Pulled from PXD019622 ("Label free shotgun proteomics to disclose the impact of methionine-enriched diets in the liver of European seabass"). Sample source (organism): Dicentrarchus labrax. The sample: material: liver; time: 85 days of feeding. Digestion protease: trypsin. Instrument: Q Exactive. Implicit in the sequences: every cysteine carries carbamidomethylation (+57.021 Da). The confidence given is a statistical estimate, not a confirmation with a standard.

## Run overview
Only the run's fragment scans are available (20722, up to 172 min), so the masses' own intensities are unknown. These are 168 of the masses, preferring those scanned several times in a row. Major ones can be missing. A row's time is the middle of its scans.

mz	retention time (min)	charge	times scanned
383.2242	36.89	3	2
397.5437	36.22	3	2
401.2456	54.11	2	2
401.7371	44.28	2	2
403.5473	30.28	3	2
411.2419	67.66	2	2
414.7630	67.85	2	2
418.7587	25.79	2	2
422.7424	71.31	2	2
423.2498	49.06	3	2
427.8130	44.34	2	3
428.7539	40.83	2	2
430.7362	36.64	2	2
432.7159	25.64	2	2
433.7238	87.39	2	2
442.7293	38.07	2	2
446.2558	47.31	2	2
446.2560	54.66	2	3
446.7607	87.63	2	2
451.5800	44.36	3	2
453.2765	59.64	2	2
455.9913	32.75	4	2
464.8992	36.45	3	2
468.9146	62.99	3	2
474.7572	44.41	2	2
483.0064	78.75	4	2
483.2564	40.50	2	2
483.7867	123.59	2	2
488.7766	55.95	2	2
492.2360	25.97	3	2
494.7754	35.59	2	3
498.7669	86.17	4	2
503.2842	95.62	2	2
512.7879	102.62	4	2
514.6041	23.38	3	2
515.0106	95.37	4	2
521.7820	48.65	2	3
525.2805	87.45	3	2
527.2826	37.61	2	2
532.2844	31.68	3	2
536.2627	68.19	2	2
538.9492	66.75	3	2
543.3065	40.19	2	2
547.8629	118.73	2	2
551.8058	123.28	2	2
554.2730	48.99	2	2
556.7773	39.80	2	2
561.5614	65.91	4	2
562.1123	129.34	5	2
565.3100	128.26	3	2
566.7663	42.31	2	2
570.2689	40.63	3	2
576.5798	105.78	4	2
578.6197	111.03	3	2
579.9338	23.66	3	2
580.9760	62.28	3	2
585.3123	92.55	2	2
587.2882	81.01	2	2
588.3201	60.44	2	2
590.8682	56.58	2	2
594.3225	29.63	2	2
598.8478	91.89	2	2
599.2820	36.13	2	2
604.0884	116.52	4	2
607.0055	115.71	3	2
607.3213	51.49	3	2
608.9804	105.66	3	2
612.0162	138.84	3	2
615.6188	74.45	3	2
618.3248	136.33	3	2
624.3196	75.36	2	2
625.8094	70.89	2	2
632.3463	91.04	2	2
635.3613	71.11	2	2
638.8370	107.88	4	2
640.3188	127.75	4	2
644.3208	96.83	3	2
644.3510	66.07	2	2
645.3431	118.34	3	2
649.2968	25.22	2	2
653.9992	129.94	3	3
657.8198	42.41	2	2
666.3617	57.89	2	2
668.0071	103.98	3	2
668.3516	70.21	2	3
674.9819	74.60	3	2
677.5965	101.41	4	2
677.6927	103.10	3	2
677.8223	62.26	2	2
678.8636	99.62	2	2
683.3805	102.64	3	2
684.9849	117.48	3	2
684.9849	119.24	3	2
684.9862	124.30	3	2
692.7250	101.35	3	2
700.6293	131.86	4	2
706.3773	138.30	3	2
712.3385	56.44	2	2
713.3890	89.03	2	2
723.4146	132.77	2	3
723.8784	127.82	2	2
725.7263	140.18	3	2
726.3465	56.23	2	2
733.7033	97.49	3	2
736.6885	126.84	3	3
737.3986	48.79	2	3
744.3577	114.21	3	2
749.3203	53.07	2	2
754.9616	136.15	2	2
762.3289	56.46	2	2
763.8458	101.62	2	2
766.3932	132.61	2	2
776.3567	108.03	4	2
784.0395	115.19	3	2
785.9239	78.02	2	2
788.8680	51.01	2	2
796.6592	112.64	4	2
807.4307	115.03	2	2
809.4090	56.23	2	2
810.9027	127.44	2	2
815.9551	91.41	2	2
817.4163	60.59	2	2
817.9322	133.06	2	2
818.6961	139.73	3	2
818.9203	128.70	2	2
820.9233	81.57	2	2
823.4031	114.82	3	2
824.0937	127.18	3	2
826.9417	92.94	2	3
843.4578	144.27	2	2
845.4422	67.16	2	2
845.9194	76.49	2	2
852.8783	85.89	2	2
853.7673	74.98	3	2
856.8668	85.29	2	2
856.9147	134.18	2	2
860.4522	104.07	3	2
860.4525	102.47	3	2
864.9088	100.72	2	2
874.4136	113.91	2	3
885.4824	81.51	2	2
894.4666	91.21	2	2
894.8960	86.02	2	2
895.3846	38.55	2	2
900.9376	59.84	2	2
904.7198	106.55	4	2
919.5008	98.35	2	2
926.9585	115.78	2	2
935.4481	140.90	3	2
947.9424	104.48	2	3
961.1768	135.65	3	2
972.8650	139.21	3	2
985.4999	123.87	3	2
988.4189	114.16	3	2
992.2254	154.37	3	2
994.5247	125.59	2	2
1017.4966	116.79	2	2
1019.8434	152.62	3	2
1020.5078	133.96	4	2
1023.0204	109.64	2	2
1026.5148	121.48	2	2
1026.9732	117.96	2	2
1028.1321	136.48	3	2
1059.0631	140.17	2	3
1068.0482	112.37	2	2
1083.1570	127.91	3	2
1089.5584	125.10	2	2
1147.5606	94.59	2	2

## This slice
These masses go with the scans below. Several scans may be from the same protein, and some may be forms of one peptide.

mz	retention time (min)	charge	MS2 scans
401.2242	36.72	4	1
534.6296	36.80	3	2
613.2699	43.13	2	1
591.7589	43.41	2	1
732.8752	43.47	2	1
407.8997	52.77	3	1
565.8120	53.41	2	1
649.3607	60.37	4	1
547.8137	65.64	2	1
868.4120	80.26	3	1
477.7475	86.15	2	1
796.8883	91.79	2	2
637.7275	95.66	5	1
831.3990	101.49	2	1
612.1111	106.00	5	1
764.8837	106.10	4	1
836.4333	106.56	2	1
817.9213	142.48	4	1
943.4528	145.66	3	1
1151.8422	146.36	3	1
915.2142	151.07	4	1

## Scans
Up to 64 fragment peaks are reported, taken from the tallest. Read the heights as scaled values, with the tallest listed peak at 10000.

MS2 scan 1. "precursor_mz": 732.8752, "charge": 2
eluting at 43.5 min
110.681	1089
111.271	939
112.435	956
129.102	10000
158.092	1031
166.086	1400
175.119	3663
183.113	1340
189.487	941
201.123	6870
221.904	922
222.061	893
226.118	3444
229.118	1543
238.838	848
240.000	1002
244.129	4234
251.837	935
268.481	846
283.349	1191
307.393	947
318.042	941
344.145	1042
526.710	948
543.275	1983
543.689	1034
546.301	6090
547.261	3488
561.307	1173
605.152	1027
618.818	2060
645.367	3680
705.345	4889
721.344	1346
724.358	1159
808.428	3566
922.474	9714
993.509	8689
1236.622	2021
Proposed sequence: DIDKANYVSNGLR
ID confidence: very strong
Other candidates: nothing close
Peak annotations: [(158.09, "y1-17"), (175.12, "y1"), (201.12, "a2"), (229.12, "b2"), (244.13, "internal DK"), (344.15, "b3"), (543.28, "b5"), (546.30, "y5"), (561.31, "y10(2+)"), (618.82, "y11(2+)"), (645.37, "y6"), (724.36, "precursor-17(2+)"), (808.43, "y7"), (922.47, "y8"), (993.51, "y9"), (1236.62, "y11")]

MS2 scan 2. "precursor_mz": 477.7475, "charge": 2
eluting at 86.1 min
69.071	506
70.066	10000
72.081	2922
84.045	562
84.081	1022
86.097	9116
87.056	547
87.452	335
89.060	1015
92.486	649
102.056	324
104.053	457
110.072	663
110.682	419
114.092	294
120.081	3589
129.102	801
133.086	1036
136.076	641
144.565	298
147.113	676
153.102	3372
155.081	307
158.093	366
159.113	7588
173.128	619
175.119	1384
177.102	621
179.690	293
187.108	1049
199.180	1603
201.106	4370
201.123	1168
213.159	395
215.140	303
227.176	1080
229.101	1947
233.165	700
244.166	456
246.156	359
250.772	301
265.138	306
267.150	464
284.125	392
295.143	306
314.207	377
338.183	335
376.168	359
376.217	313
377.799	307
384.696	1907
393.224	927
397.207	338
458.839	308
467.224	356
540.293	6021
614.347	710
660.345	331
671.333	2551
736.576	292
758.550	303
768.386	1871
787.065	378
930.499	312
Proposed sequence: SVPMFFAR
ID confidence: very strong
Other candidates: nothing close
Peak annotations: [(70.07, "imm(P)"), (72.08, "imm(V)"), (104.05, "imm(M)"), (120.08, "imm(F)"), (158.09, "y1-17"), (159.11, "a2"), (175.12, "y1"), (187.11, "b2"), (201.11, "internal PM-28"), (229.10, "internal PM"), (246.16, "y2"), (267.15, "internal FF-28"), (295.14, "internal FF"), (376.17, "internal PMF"), (384.70, "y6(2+)"), (393.22, "y3"), (540.29, "y4"), (671.33, "y5"), (768.39, "y6")]

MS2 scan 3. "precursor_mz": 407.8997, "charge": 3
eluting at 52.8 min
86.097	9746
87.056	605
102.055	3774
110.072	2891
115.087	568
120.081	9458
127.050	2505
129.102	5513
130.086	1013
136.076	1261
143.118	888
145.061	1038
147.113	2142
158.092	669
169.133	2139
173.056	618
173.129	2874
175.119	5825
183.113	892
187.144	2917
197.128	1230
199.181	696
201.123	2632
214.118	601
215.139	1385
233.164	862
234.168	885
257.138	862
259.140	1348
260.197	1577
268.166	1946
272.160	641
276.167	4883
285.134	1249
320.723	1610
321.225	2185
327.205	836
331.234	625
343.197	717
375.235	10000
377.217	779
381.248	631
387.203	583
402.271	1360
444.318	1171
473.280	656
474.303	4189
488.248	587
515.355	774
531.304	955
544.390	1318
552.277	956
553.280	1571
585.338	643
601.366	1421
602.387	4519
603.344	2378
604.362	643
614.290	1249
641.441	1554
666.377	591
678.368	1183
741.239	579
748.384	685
Proposed sequence: FKTLEEVVTR
ID confidence: very strong
Other candidates: nothing close
Peak annotations: [(86.10, "imm(L/I)"), (102.06, "imm(E)"), (120.08, "imm(F)"), (158.09, "y1-17"), (173.13, "internal VT-28"), (175.12, "y1"), (183.11, "internal VT-18"), (187.14, "internal TL-28"), (197.13, "internal TL-18"), (201.12, "internal VT"), (215.14, "internal TL"), (259.14, "b2-17"), (276.17, "b2"), (375.24, "y3"), (377.22, "b3"), (473.28, "b4-17"), (474.30, "y4"), (585.34, "y5-18"), (603.34, "y5"), (748.38, "b6")]

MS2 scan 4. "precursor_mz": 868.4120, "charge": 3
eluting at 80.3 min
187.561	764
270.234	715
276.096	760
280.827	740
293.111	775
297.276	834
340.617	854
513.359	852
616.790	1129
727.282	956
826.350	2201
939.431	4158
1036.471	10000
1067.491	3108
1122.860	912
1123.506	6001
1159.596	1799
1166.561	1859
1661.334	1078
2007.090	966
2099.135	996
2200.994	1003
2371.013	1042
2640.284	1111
Proposed sequence: [+42.0106]-MNSNTHVIQVTNVSPSTTSEQMR
ID confidence: strong
Other candidates: nothing close
Peak annotations: [(727.28, "b6"), (826.35, "b7"), (939.43, "b8"), (1036.47, "y9"), (1067.49, "b9"), (1123.51, "y10"), (1166.56, "b10")]

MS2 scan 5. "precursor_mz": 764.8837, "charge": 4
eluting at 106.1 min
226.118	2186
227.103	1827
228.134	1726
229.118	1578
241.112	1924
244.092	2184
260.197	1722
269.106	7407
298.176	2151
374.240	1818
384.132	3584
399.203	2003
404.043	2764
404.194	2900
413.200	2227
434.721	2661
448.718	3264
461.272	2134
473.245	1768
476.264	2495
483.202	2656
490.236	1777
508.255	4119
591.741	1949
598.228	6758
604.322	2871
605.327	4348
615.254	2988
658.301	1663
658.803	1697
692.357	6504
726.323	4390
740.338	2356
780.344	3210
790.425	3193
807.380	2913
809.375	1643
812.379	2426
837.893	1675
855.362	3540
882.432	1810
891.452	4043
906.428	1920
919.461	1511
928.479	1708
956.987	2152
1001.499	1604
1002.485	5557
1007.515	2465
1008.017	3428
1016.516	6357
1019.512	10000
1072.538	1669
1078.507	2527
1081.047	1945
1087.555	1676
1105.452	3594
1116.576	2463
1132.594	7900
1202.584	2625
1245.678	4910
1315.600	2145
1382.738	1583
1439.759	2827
Proposed sequence: HMDVDKVAFTGSTEVGHLIQQASGSSNLK
ID confidence: very strong
Other candidates: nothing close
Peak annotations: [(228.13, "internal NL"), (229.12, "internal EV"), (241.11, "a2"), (260.20, "y2"), (269.11, "b2"), (374.24, "y3"), (384.13, "b3"), (404.19, "b7-18(2+)"), (413.20, "b7(2+)"), (448.72, "b8(2+)"), (461.27, "y4"), (483.20, "b4"), (598.23, "b5"), (605.33, "y6"), (692.36, "y7"), (726.32, "b6"), (807.38, "b7-18"), (809.38, "b15(2+)"), (837.89, "b16(2+)"), (891.45, "y9"), (906.43, "b17(2+)"), (928.48, "y18(2+)"), (956.99, "y19(2+)"), (1001.50, "y10-18"), (1002.49, "y10-17"), (1007.52, "y20(2+)"), (1008.02, "y20(2+)+i"), (1019.51, "y10"), (1072.54, "y21-17(2+)"), (1081.05, "y21(2+)"), (1132.59, "y11"), (1245.68, "y12"), (1382.74, "y13"), (1439.76, "y14")]

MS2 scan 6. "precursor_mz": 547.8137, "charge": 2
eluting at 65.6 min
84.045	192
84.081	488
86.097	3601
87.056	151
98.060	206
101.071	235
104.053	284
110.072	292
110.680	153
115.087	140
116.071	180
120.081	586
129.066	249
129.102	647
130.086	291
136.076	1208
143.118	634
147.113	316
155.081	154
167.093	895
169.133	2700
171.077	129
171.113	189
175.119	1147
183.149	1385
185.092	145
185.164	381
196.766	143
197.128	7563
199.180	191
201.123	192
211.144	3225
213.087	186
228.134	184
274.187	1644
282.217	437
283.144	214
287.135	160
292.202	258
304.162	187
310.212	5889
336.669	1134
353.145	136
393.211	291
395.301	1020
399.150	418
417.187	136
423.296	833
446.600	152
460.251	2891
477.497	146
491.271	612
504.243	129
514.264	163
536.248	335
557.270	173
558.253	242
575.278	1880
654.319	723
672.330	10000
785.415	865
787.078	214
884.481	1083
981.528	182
Proposed sequence: LPVSSPIPER
ID confidence: strong
Other candidates: nothing close
Peak annotations: [(84.05, "imm(E-18)"), (86.10, "imm(L/I)"), (175.12, "y1"), (183.15, "a2"), (211.14, "b2"), (282.22, "a3"), (287.14, "y2-17"), (292.20, "b3-18"), (304.16, "y2"), (310.21, "b3"), (393.21, "y7(2+)"), (491.27, "y9(2+)"), (785.42, "y7"), (884.48, "y8"), (981.53, "y9")]

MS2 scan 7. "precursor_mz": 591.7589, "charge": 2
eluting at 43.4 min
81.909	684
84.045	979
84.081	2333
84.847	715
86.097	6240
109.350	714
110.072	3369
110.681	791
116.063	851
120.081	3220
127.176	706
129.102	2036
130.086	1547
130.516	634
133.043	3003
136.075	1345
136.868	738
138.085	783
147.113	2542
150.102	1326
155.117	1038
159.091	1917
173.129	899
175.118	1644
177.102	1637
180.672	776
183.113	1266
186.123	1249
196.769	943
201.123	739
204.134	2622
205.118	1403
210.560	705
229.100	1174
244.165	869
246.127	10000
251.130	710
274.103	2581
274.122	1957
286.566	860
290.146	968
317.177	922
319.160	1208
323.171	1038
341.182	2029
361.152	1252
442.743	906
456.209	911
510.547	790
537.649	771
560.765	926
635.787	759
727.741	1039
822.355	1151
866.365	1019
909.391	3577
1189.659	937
Proposed sequence: no peptide assigned

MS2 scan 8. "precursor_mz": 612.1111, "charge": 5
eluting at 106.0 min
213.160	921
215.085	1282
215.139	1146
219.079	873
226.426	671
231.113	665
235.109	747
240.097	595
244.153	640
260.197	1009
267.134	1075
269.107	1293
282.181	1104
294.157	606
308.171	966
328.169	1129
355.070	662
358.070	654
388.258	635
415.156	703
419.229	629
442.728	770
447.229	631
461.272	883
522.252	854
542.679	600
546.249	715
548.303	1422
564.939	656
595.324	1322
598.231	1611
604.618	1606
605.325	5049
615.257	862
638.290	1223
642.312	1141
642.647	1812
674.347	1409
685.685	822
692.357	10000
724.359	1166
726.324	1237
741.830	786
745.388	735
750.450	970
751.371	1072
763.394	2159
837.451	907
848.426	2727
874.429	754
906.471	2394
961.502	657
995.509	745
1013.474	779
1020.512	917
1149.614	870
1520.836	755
Same neutral mass as scan 5, at another charge and at about the same time. The peaks in common include that scan's b2, b5, b6, y2, y4, y6 and y7.
Proposed sequence: HMDVDKVAFTGSTEVGHLIQQASGSSNLK
ID confidence: strong
Other candidates: nothing close
Peak annotations: [(260.20, "y2"), (269.11, "b2"), (294.16, "y6-18(2+)"), (308.17, "internal GHL"), (419.23, "internal VAFT"), (461.27, "y4"), (522.25, "b9(2+)"), (548.30, "y5"), (598.23, "b5"), (604.62, "b17(3+)"), (605.33, "y6"), (642.31, "b18(3+)"), (642.65, "b18(3+)+i"), (674.35, "y7-18"), (692.36, "y7"), (726.32, "b6"), (745.39, "y8-18"), (763.39, "y8"), (874.43, "y9-17")]

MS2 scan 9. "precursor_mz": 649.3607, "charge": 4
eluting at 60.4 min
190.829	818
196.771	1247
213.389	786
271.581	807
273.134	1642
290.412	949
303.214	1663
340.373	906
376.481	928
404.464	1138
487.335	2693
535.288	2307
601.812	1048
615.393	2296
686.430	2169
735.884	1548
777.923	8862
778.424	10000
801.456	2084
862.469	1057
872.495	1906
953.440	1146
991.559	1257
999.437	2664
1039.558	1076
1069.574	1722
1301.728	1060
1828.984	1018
Proposed sequence: VQLRPTVRPASSFDPAADAQALRK
ID confidence: strong
Other candidates: nothing close
Peak annotations: [(303.21, "y2"), (487.34, "y4"), (615.39, "y5"), (686.43, "y6"), (777.92, "b14(2+)"), (778.42, "b14(2+)+i"), (801.46, "y7"), (872.50, "y8")]

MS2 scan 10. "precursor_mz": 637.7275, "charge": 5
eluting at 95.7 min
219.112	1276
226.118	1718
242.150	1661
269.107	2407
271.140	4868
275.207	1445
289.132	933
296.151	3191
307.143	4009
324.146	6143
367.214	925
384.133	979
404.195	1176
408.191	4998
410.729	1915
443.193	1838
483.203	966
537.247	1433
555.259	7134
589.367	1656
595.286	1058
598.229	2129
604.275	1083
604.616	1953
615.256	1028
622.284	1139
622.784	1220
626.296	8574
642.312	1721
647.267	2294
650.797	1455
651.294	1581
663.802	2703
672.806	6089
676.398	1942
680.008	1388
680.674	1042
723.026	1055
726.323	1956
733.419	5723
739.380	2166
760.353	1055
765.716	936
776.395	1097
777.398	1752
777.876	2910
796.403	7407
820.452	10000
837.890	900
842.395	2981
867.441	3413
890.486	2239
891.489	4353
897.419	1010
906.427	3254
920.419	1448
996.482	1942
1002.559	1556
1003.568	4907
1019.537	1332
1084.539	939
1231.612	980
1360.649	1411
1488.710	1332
Compared with scan 8, this peptide measures about 128.08 Da heavier. The peaks in common include that scan's b2, b5, b6, b17(3+) and b18(3+). Shifted by that mass: that scan's y4 to 589.37 (y5 here), y5 to 676.40 (y6 here), y6 to 733.42 (y7 here), y7 to 820.45 (y8 here), y8 to 891.49 (y9 here).
Proposed sequence: HMDVDKVAFTGSTEVGHLIQQASGSSNLKK
ID confidence: very strong
Other candidates: nothing close
Peak annotations: [(269.11, "b2"), (275.21, "y2"), (367.21, "y7(2+)"), (384.13, "b3"), (404.20, "b7-18(2+)"), (410.73, "y8(2+)"), (483.20, "b4"), (589.37, "y5"), (598.23, "b5"), (604.62, "b17(3+)"), (642.31, "b18(3+)"), (676.40, "y6"), (680.01, "b19(3+)"), (726.32, "b6"), (733.42, "y7"), (820.45, "y8"), (837.89, "b16(2+)"), (891.49, "y9"), (897.42, "b17-18(2+)"), (906.43, "b17(2+)")]

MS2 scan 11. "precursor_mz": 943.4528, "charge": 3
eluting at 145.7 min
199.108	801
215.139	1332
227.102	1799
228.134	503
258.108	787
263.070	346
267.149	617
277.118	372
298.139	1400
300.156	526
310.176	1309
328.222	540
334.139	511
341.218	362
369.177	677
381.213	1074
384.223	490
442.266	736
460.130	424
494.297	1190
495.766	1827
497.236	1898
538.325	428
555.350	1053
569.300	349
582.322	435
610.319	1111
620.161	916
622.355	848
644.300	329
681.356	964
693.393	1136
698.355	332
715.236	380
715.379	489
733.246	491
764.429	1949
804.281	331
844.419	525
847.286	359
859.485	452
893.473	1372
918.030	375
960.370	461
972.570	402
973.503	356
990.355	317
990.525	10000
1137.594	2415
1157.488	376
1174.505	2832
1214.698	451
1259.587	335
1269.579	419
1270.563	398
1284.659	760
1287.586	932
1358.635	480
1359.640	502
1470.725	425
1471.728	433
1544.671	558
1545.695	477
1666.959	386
Proposed sequence: TLLNLCGGDDDLAGEFFPEAAQIAYK
ID confidence: very strong
Other candidates: nothing close
Peak annotations: [(199.11, "internal PE-28"), (215.14, "b2"), (227.10, "internal PE"), (228.13, "internal LN"), (258.11, "internal AGE"), (277.12, "internal EF"), (298.14, "internal PEA"), (300.16, "internal DLA"), (310.18, "y2"), (328.22, "b3"), (334.14, "internal GEF"), (341.22, "internal LLN"), (369.18, "internal PEAA"), (381.21, "y3"), (384.22, "internal AAQI"), (442.27, "b4"), (494.30, "y4"), (495.77, "y9(2+)"), (497.24, "internal PEAAQ"), (538.33, "b5-17"), (555.35, "b5"), (569.30, "y10(2+)"), (610.32, "internal PEAAQI"), (622.36, "y5"), (693.39, "y6"), (698.36, "b6-17"), (715.38, "b6"), (764.43, "y7"), (893.47, "y8"), (973.50, "y9-17"), (990.53, "y9"), (1137.59, "y10"), (1174.51, "b11"), (1259.59, "a12"), (1269.58, "b12-18"), (1270.56, "b12-17"), (1284.66, "y11"), (1287.59, "b12"), (1358.64, "b13"), (1359.64, "b13+i"), (1470.73, "y13"), (1471.73, "y13+i")]

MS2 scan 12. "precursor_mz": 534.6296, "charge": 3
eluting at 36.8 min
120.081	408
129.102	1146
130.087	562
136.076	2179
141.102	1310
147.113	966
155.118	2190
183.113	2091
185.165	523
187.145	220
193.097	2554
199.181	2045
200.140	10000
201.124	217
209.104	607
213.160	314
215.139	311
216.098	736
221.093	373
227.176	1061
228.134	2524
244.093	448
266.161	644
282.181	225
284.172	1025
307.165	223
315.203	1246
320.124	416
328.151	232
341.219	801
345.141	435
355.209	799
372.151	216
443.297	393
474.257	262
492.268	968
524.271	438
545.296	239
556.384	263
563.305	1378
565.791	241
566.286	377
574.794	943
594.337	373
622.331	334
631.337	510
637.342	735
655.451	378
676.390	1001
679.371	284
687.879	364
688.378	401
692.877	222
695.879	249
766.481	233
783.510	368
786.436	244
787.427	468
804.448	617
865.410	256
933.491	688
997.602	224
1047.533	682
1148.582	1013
Proposed sequence: NILLTNEQLAHAHK
ID confidence: very strong
Other candidates: nothing close
Peak annotations: [(129.10, "y1-18"), (130.09, "y1-17"), (147.11, "y1"), (187.15, "internal LT-28"), (199.18, "internal IL-28"), (200.14, "a2"), (209.10, "internal AH"), (215.14, "internal LT"), (216.10, "internal TN"), (227.18, "internal IL"), (228.13, "b2"), (244.09, "internal NE"), (266.16, "y2-18"), (284.17, "y2"), (341.22, "b3"), (345.14, "internal TNE"), (355.21, "y3"), (372.15, "internal NEQ"), (474.26, "y4-18"), (492.27, "y4"), (524.27, "y9(2+)"), (563.31, "y5"), (565.79, "y10-18(2+)"), (566.29, "y10-17(2+)"), (574.79, "y10(2+)"), (622.33, "y11-18(2+)"), (631.34, "y11(2+)"), (676.39, "y6"), (679.37, "y12-17(2+)"), (687.88, "y12(2+)"), (688.38, "y12(2+)+i"), (787.43, "y7-17"), (804.45, "y7"), (933.49, "y8"), (1047.53, "y9"), (1148.58, "y10")]

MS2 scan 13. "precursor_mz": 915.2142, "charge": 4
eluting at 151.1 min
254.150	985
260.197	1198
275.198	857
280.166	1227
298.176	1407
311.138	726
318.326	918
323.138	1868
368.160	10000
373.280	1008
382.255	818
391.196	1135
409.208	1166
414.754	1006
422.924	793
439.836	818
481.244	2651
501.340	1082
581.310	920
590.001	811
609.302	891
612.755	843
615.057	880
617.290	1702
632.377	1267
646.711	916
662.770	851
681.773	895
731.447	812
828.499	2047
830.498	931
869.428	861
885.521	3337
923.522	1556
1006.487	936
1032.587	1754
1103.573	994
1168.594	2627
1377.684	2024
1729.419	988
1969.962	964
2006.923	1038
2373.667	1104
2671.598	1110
Proposed sequence: GYFIQPTVFGDVEDNMTIAREEIFGPVMQILK
ID confidence: strong
Other candidates: nothing close
Peak annotations: [(254.15, "internal GPV"), (260.20, "y2"), (280.17, "internal PTV-18"), (298.18, "internal PTV"), (311.14, "internal YF"), (368.16, "b3"), (373.28, "y3"), (414.75, "y7(2+)"), (481.24, "b4"), (501.34, "y4"), (581.31, "a5"), (609.30, "b5"), (617.29, "internal PTVFGD"), (632.38, "y5"), (731.45, "y6"), (828.50, "y7"), (885.52, "y8"), (1032.59, "y9")]

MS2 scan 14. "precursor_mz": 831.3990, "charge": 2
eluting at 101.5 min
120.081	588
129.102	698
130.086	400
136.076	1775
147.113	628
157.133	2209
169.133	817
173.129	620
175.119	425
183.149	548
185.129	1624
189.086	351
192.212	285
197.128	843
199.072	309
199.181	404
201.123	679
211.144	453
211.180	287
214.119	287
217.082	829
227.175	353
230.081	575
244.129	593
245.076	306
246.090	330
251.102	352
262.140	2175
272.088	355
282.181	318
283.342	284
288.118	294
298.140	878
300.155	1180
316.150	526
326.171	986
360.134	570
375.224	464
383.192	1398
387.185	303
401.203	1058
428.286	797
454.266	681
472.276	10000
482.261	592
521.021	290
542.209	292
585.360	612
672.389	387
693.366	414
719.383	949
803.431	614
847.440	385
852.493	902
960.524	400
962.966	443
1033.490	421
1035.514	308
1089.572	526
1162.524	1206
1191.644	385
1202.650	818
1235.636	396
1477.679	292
Proposed sequence: ALDTVEDDMSIPLDK
ID confidence: very strong
Other candidates: nothing close
Peak annotations: [(129.10, "y1-18"), (130.09, "y1-17"), (147.11, "y1"), (157.13, "a2"), (173.13, "internal TV-28"), (183.15, "internal IP-28"), (185.13, "b2"), (189.09, "internal DT-28"), (199.07, "internal DT-18"), (201.12, "internal TV"), (211.14, "internal IP"), (217.08, "internal DT"), (244.13, "y2-18"), (245.08, "internal ED"), (262.14, "y2"), (298.14, "internal DTV-18"), (300.16, "b3"), (316.15, "internal DTV"), (326.17, "internal PLD"), (375.22, "y3"), (383.19, "b4-18"), (401.20, "b4"), (454.27, "y4-18"), (472.28, "y4"), (482.26, "b5-18"), (585.36, "y5"), (672.39, "y6"), (803.43, "y7"), (1033.49, "y9"), (1162.52, "y10"), (1477.68, "y13")]

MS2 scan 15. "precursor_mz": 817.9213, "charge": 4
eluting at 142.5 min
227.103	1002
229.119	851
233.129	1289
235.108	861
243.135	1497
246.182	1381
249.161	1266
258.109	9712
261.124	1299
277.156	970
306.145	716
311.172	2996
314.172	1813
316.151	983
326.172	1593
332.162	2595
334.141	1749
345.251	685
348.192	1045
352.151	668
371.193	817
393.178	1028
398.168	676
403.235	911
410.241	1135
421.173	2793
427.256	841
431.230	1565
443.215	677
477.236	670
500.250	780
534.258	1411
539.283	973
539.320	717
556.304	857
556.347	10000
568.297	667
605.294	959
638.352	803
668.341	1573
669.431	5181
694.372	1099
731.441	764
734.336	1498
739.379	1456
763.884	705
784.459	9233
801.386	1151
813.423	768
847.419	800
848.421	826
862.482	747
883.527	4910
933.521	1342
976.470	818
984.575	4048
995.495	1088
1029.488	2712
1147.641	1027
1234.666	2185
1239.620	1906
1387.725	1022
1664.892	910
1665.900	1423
Proposed sequence: DAAYLAELETLDNGKPYAVSYTVDLPNVVK
ID confidence: very strong
Other candidates: nothing close
Peak annotations: [(229.12, "internal LD"), (233.13, "internal PY-28"), (235.11, "internal AY"), (243.14, "internal EL"), (246.18, "y2"), (249.16, "internal YL-28"), (258.11, "b3"), (261.12, "internal PY"), (277.16, "internal YL"), (306.15, "internal AAY"), (311.17, "internal PNV"), (314.17, "internal LAE"), (316.15, "internal TVD"), (326.17, "internal DLP"), (332.16, "internal PYA"), (334.14, "internal SYT-18"), (345.25, "y3"), (348.19, "internal AYL"), (352.15, "internal SYT"), (393.18, "a4"), (410.24, "internal PNVV"), (421.17, "b4"), (427.26, "internal LAEL"), (431.23, "internal PYAV"), (443.22, "internal AELE"), (477.24, "internal YLAE"), (534.26, "b5"), (539.32, "y5-17"), (556.35, "y5"), (605.29, "b6"), (669.43, "y6"), (694.37, "y13-17(2+)"), (734.34, "b7"), (784.46, "y7"), (813.42, "precursor-18(4+)"), (847.42, "b8"), (848.42, "b8+i"), (883.53, "y8"), (976.47, "b9"), (984.58, "y9"), (1147.64, "y10"), (1234.67, "y11"), (1664.89, "y15"), (1665.90, "y15+i")]

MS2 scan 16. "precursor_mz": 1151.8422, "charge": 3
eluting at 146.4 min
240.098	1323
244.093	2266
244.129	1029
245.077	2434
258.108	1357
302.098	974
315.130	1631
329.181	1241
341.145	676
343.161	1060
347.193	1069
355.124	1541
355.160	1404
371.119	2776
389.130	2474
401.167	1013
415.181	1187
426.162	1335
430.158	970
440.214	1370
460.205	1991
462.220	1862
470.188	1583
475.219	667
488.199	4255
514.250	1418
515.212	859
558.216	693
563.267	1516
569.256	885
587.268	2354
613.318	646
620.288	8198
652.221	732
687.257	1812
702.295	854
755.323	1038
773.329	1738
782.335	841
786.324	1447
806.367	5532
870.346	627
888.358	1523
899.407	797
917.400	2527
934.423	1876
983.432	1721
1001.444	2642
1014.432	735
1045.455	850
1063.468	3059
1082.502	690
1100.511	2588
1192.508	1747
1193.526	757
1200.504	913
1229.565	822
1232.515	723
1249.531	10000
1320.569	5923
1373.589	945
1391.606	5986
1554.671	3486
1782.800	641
Proposed sequence: DESGVVDADLVEQDAQDLYAAGEEQWGTDEAK
ID confidence: very strong
Other candidates: nothing close
Peak annotations: [(240.10, "internal EQ-18"), (244.09, "internal QD"), (244.13, "internal SGV"), (245.08, "b2"), (258.11, "internal EQ"), (302.10, "internal DAD"), (315.13, "internal QDA"), (329.18, "y3-18"), (347.19, "y3"), (371.12, "b4-18"), (389.13, "b4"), (401.17, "internal VDAD"), (415.18, "internal DADL"), (430.16, "internal DAQD"), (460.21, "a5"), (462.22, "y4"), (470.19, "b5-18"), (488.20, "b5"), (563.27, "y5"), (569.26, "b6-18"), (587.27, "b6"), (620.29, "y6"), (702.30, "b7"), (755.32, "b8-18"), (773.33, "b8"), (806.37, "y7"), (870.35, "b9-18"), (888.36, "b9"), (917.40, "y8-17"), (934.42, "y8"), (983.43, "b10-18"), (1001.44, "b10"), (1045.46, "y9-18"), (1063.47, "y9"), (1082.50, "b11-18"), (1100.51, "b11"), (1192.51, "y10"), (1232.52, "y11-17"), (1249.53, "y11"), (1320.57, "y12"), (1373.59, "y13-18"), (1391.61, "y13"), (1554.67, "y14")]

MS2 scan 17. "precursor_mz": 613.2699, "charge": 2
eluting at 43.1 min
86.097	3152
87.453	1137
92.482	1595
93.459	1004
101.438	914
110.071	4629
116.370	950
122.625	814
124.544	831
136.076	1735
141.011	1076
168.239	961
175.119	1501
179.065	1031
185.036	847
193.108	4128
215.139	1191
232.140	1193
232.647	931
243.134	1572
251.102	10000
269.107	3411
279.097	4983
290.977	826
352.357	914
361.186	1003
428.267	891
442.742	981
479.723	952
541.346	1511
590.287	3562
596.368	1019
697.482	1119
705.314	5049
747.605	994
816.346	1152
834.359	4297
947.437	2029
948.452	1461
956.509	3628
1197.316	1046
Proposed sequence: DYLEDTQEGR
ID confidence: very strong
Other candidates: nothing close
Peak annotations: [(86.10, "imm(L/I)"), (136.08, "imm(Y)"), (175.12, "y1"), (215.14, "internal LE-28"), (232.14, "y2"), (243.13, "internal LE"), (251.10, "a2"), (279.10, "b2"), (361.19, "y3"), (590.29, "y5"), (705.31, "y6"), (816.35, "y7-18"), (834.36, "y7"), (947.44, "y8")]

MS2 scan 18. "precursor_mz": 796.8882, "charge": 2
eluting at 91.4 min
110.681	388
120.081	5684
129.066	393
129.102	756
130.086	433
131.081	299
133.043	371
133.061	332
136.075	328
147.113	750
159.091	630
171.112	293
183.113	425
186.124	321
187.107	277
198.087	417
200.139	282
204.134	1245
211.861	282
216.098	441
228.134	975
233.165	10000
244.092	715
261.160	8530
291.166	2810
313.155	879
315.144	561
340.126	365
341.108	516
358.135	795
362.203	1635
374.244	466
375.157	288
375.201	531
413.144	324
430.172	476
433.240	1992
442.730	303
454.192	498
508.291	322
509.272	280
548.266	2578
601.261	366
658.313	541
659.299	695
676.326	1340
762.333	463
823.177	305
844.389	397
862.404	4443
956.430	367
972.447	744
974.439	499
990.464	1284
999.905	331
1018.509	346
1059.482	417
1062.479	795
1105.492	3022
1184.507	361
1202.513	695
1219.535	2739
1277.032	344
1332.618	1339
Proposed sequence: LFINN[+0.9840]QWQDAASGK
ID confidence: very strong
Other candidates: nothing close
Peak annotations: [(120.08, "imm(F)"), (129.10, "y1-18"), (130.09, "y1-17"), (147.11, "y1"), (159.09, "imm(W)"), (186.12, "y2-18"), (187.11, "y2-17"), (198.09, "internal ASG-18"), (200.14, "internal IN-28"), (204.13, "y2"), (216.10, "internal ASG"), (228.13, "internal IN"), (233.17, "a2"), (244.09, "internal N[+0.9840]Q"), (261.16, "b2"), (291.17, "y3"), (315.14, "internal QW"), (358.14, "internal NN[+0.9840]Q"), (362.20, "y4"), (374.24, "b3"), (375.20, "internal FIN"), (430.17, "internal N[+0.9840]QW"), (433.24, "y5"), (548.27, "y6"), (601.26, "y11-18(2+)"), (658.31, "y7-18"), (659.30, "y7-17"), (676.33, "y7"), (844.39, "y8-18"), (862.40, "y8"), (972.45, "y9-18"), (990.46, "y9"), (1105.49, "y10"), (1202.51, "y11-17"), (1219.54, "y11"), (1332.62, "y12")]

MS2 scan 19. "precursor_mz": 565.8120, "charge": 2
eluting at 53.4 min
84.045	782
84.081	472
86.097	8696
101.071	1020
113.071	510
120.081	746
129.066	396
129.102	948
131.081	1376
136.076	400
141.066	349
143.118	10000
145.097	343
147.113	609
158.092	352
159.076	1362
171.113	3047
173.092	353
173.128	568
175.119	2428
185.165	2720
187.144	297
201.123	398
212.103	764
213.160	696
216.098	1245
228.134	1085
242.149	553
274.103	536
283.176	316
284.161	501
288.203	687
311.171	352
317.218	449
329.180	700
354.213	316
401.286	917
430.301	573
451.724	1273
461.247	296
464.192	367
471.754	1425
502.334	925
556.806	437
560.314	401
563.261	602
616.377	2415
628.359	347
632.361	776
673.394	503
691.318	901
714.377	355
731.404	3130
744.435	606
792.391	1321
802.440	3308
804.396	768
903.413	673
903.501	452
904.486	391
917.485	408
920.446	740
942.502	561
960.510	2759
Proposed sequence: GLGTADNTLIR
ID confidence: very strong
Other candidates: nothing close
Peak annotations: [(86.10, "imm(L/I)"), (131.08, "internal GT-28"), (141.07, "internal GT-18"), (143.12, "a2"), (145.10, "internal TA-28"), (158.09, "y1-17"), (159.08, "internal GT"), (171.11, "b2"), (173.09, "internal TA"), (175.12, "y1"), (216.10, "internal NT"), (228.13, "b3"), (288.20, "y2"), (311.17, "b4-18"), (329.18, "b4"), (401.29, "y3"), (471.75, "y9-18(2+)"), (502.33, "y4"), (556.81, "precursor-18(2+)"), (616.38, "y5"), (714.38, "y6-17"), (731.40, "y6"), (802.44, "y7"), (942.50, "y9-18"), (960.51, "y9")]

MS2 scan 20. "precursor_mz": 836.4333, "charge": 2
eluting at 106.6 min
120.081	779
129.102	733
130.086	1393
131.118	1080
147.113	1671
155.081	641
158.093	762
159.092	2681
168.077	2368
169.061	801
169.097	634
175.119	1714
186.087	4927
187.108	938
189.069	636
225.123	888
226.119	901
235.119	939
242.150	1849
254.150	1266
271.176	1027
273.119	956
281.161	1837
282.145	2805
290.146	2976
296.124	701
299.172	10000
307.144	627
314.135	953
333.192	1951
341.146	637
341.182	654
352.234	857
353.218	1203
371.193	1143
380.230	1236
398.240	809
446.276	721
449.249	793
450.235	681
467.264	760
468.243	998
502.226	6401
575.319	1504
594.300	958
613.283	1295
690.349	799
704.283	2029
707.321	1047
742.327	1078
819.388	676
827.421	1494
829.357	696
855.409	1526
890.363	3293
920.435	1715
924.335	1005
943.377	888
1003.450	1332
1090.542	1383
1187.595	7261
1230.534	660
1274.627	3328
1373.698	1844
Proposed sequence: QGIVSPGLTEDELWK
ID confidence: very strong
Other candidates: nothing close
Peak annotations: [(129.10, "y1-18"), (130.09, "y1-17"), (147.11, "y1"), (155.08, "internal PG"), (158.09, "a2"), (159.09, "imm(W)"), (168.08, "b2-18"), (169.06, "b2-17"), (169.10, "internal VS-18"), (186.09, "b2"), (187.11, "internal VS"), (271.18, "a3"), (281.16, "b3-18"), (282.15, "b3-17"), (299.17, "b3"), (333.19, "y2"), (341.18, "internal VSPG"), (380.23, "b4-18"), (398.24, "b4"), (446.28, "y3"), (467.26, "b5-18"), (468.24, "b5-17"), (575.32, "y4"), (594.30, "y10(2+)"), (613.28, "internal PGLTED"), (690.35, "y5"), (819.39, "y6"), (827.42, "precursor-18(2+)"), (920.44, "y7"), (1090.54, "y9"), (1187.60, "y10"), (1274.63, "y11"), (1373.70, "y12")]
Another precursor seems to contribute: LQEVPHEGPMCDLLWSDPDDR/3 at m/z 837.04, with y1 175.12, b2 242.15, y2 290.15, b3 371.19, y4 502.23, y6 704.28, y7 890.36, y8 1003.45

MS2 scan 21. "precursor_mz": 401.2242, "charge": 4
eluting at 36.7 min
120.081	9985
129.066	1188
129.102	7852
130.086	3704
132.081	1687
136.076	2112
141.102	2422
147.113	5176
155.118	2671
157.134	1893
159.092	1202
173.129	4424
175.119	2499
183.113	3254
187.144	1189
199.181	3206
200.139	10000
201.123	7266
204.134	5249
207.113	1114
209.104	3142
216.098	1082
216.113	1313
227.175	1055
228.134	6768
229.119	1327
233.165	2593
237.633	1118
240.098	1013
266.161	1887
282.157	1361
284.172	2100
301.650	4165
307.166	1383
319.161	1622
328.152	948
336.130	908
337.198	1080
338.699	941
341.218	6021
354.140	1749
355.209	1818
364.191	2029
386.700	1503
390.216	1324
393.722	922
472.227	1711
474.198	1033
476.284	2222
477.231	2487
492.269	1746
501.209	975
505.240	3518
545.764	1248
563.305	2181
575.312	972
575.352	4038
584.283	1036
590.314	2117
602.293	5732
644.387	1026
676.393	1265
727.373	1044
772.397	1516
The same neutral mass as scan 12, at another charge and at about the same time. Recurring here: scan 12's b2, b3, y1, y2, y3, y4, y5 and y6.
Proposed sequence: NILLTNEQLAHAHK
ID confidence: very strong
Other candidates: nothing close
Peak annotations: [(129.10, "y1-18"), (130.09, "y1-17"), (147.11, "y1"), (200.14, "a2"), (228.13, "b2"), (266.16, "y2-18"), (282.16, "y5(2+)"), (284.17, "y2"), (337.20, "y3-18"), (338.70, "y6(2+)"), (341.22, "b3"), (355.21, "y3"), (492.27, "y4"), (563.31, "y5"), (676.39, "y6")]
Another precursor seems to contribute: LFSEHLSADGK/3 at m/z 401.87, with y2 204.13, y3 319.16, b4 477.23, y6 590.31, b6 727.37

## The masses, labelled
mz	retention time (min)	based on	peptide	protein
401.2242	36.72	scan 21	NILLTNEQLAHAHK	sfxn1
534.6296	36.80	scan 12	NILLTNEQLAHAHK	sfxn1
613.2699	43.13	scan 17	DYLEDTQEGR	fdft1
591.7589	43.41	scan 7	unknown	-
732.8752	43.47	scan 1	DIDKANYVSNGLR	aldehyde dehydrogenase (NAD(+)) (A0A8C4I7D7)
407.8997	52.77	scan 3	FKTLEEVVTR	aldehyde dehydrogenase (NAD(+)) (A0A8C4I7D7)
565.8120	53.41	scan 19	GLGTADNTLIR	anxa6
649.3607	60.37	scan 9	VQLRPTVRPASSFDPAADAQALRK	anxa6
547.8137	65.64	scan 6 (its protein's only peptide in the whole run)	LPVSSPIPER	ext2 (rests on one peptide)
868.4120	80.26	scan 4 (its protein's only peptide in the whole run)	[+42.0106]-MNSNTHVIQVTNVSPSTTSEQMR	Serine and arginine rich splicing factor 11 (A0A8C4FAC3) (rests on one peptide)
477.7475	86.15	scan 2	SVPMFFAR	anxa6
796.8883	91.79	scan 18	LFINN[+0.9840]QWQDAASGK	aldehyde dehydrogenase (NAD(+)) (A0A8C4I7D7)
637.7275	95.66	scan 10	HMDVDKVAFTGSTEVGHLIQQASGSSNLKK	aldehyde dehydrogenase (NAD(+)) (A0A8C4I7D7)
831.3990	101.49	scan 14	ALDTVEDDMSIPLDK	fdft1
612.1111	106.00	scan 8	HMDVDKVAFTGSTEVGHLIQQASGSSNLK	aldehyde dehydrogenase (NAD(+)) (A0A8C4I7D7)
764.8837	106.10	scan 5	HMDVDKVAFTGSTEVGHLIQQASGSSNLK	aldehyde dehydrogenase (NAD(+)) (A0A8C4I7D7)
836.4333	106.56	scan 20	QGIVSPGLTEDELWK	sfxn1
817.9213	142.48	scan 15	DAAYLAELETLDNGKPYAVSYTVDLPNVVK	aldehyde dehydrogenase (NAD(+)) (A0A8C4I7D7)
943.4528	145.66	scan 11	TLLNLCGGDDDLAGEFFPEAAQIAYK	anxa6
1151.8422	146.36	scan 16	DESGVVDADLVEQDAQDLYAAGEEQWGTDEAK	anxa6
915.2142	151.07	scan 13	GYFIQPTVFGDVEDNMTIAREEIFGPVMQILK	aldehyde dehydrogenase (NAD(+)) (A0A8C4I7D7)

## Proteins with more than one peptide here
- Scans 1, 3, 5, 8, 10, 13, 15 and 18: 7 peptides of aldehyde dehydrogenase (NAD(+)) (LOC127367446, A0A8C4I7D7). These scans cover residues 76-89, 152-181, 289-318, 432-473 and 489-501 of its 554 residues.
- Scans 2, 9, 11, 16 and 19: 5 peptides of Annexin (anxa6, A0A8C4HR28). These scans cover residues 167-198, 251-258, 266-276, 316-341 and 351-374 of its 691 residues.
- Scans 12, 20 and 21: 2 peptides of Sidoreflexin (sfxn1, A0A8C4H7X4). These scans cover residues 71-84 and 91-105 of its 357 residues.
- Scans 14 and 17: 2 peptides of Squalene synthase (fdft1, A0A8C4F7X0). These scans cover residues 78-92 and 219-228 of its 422 residues.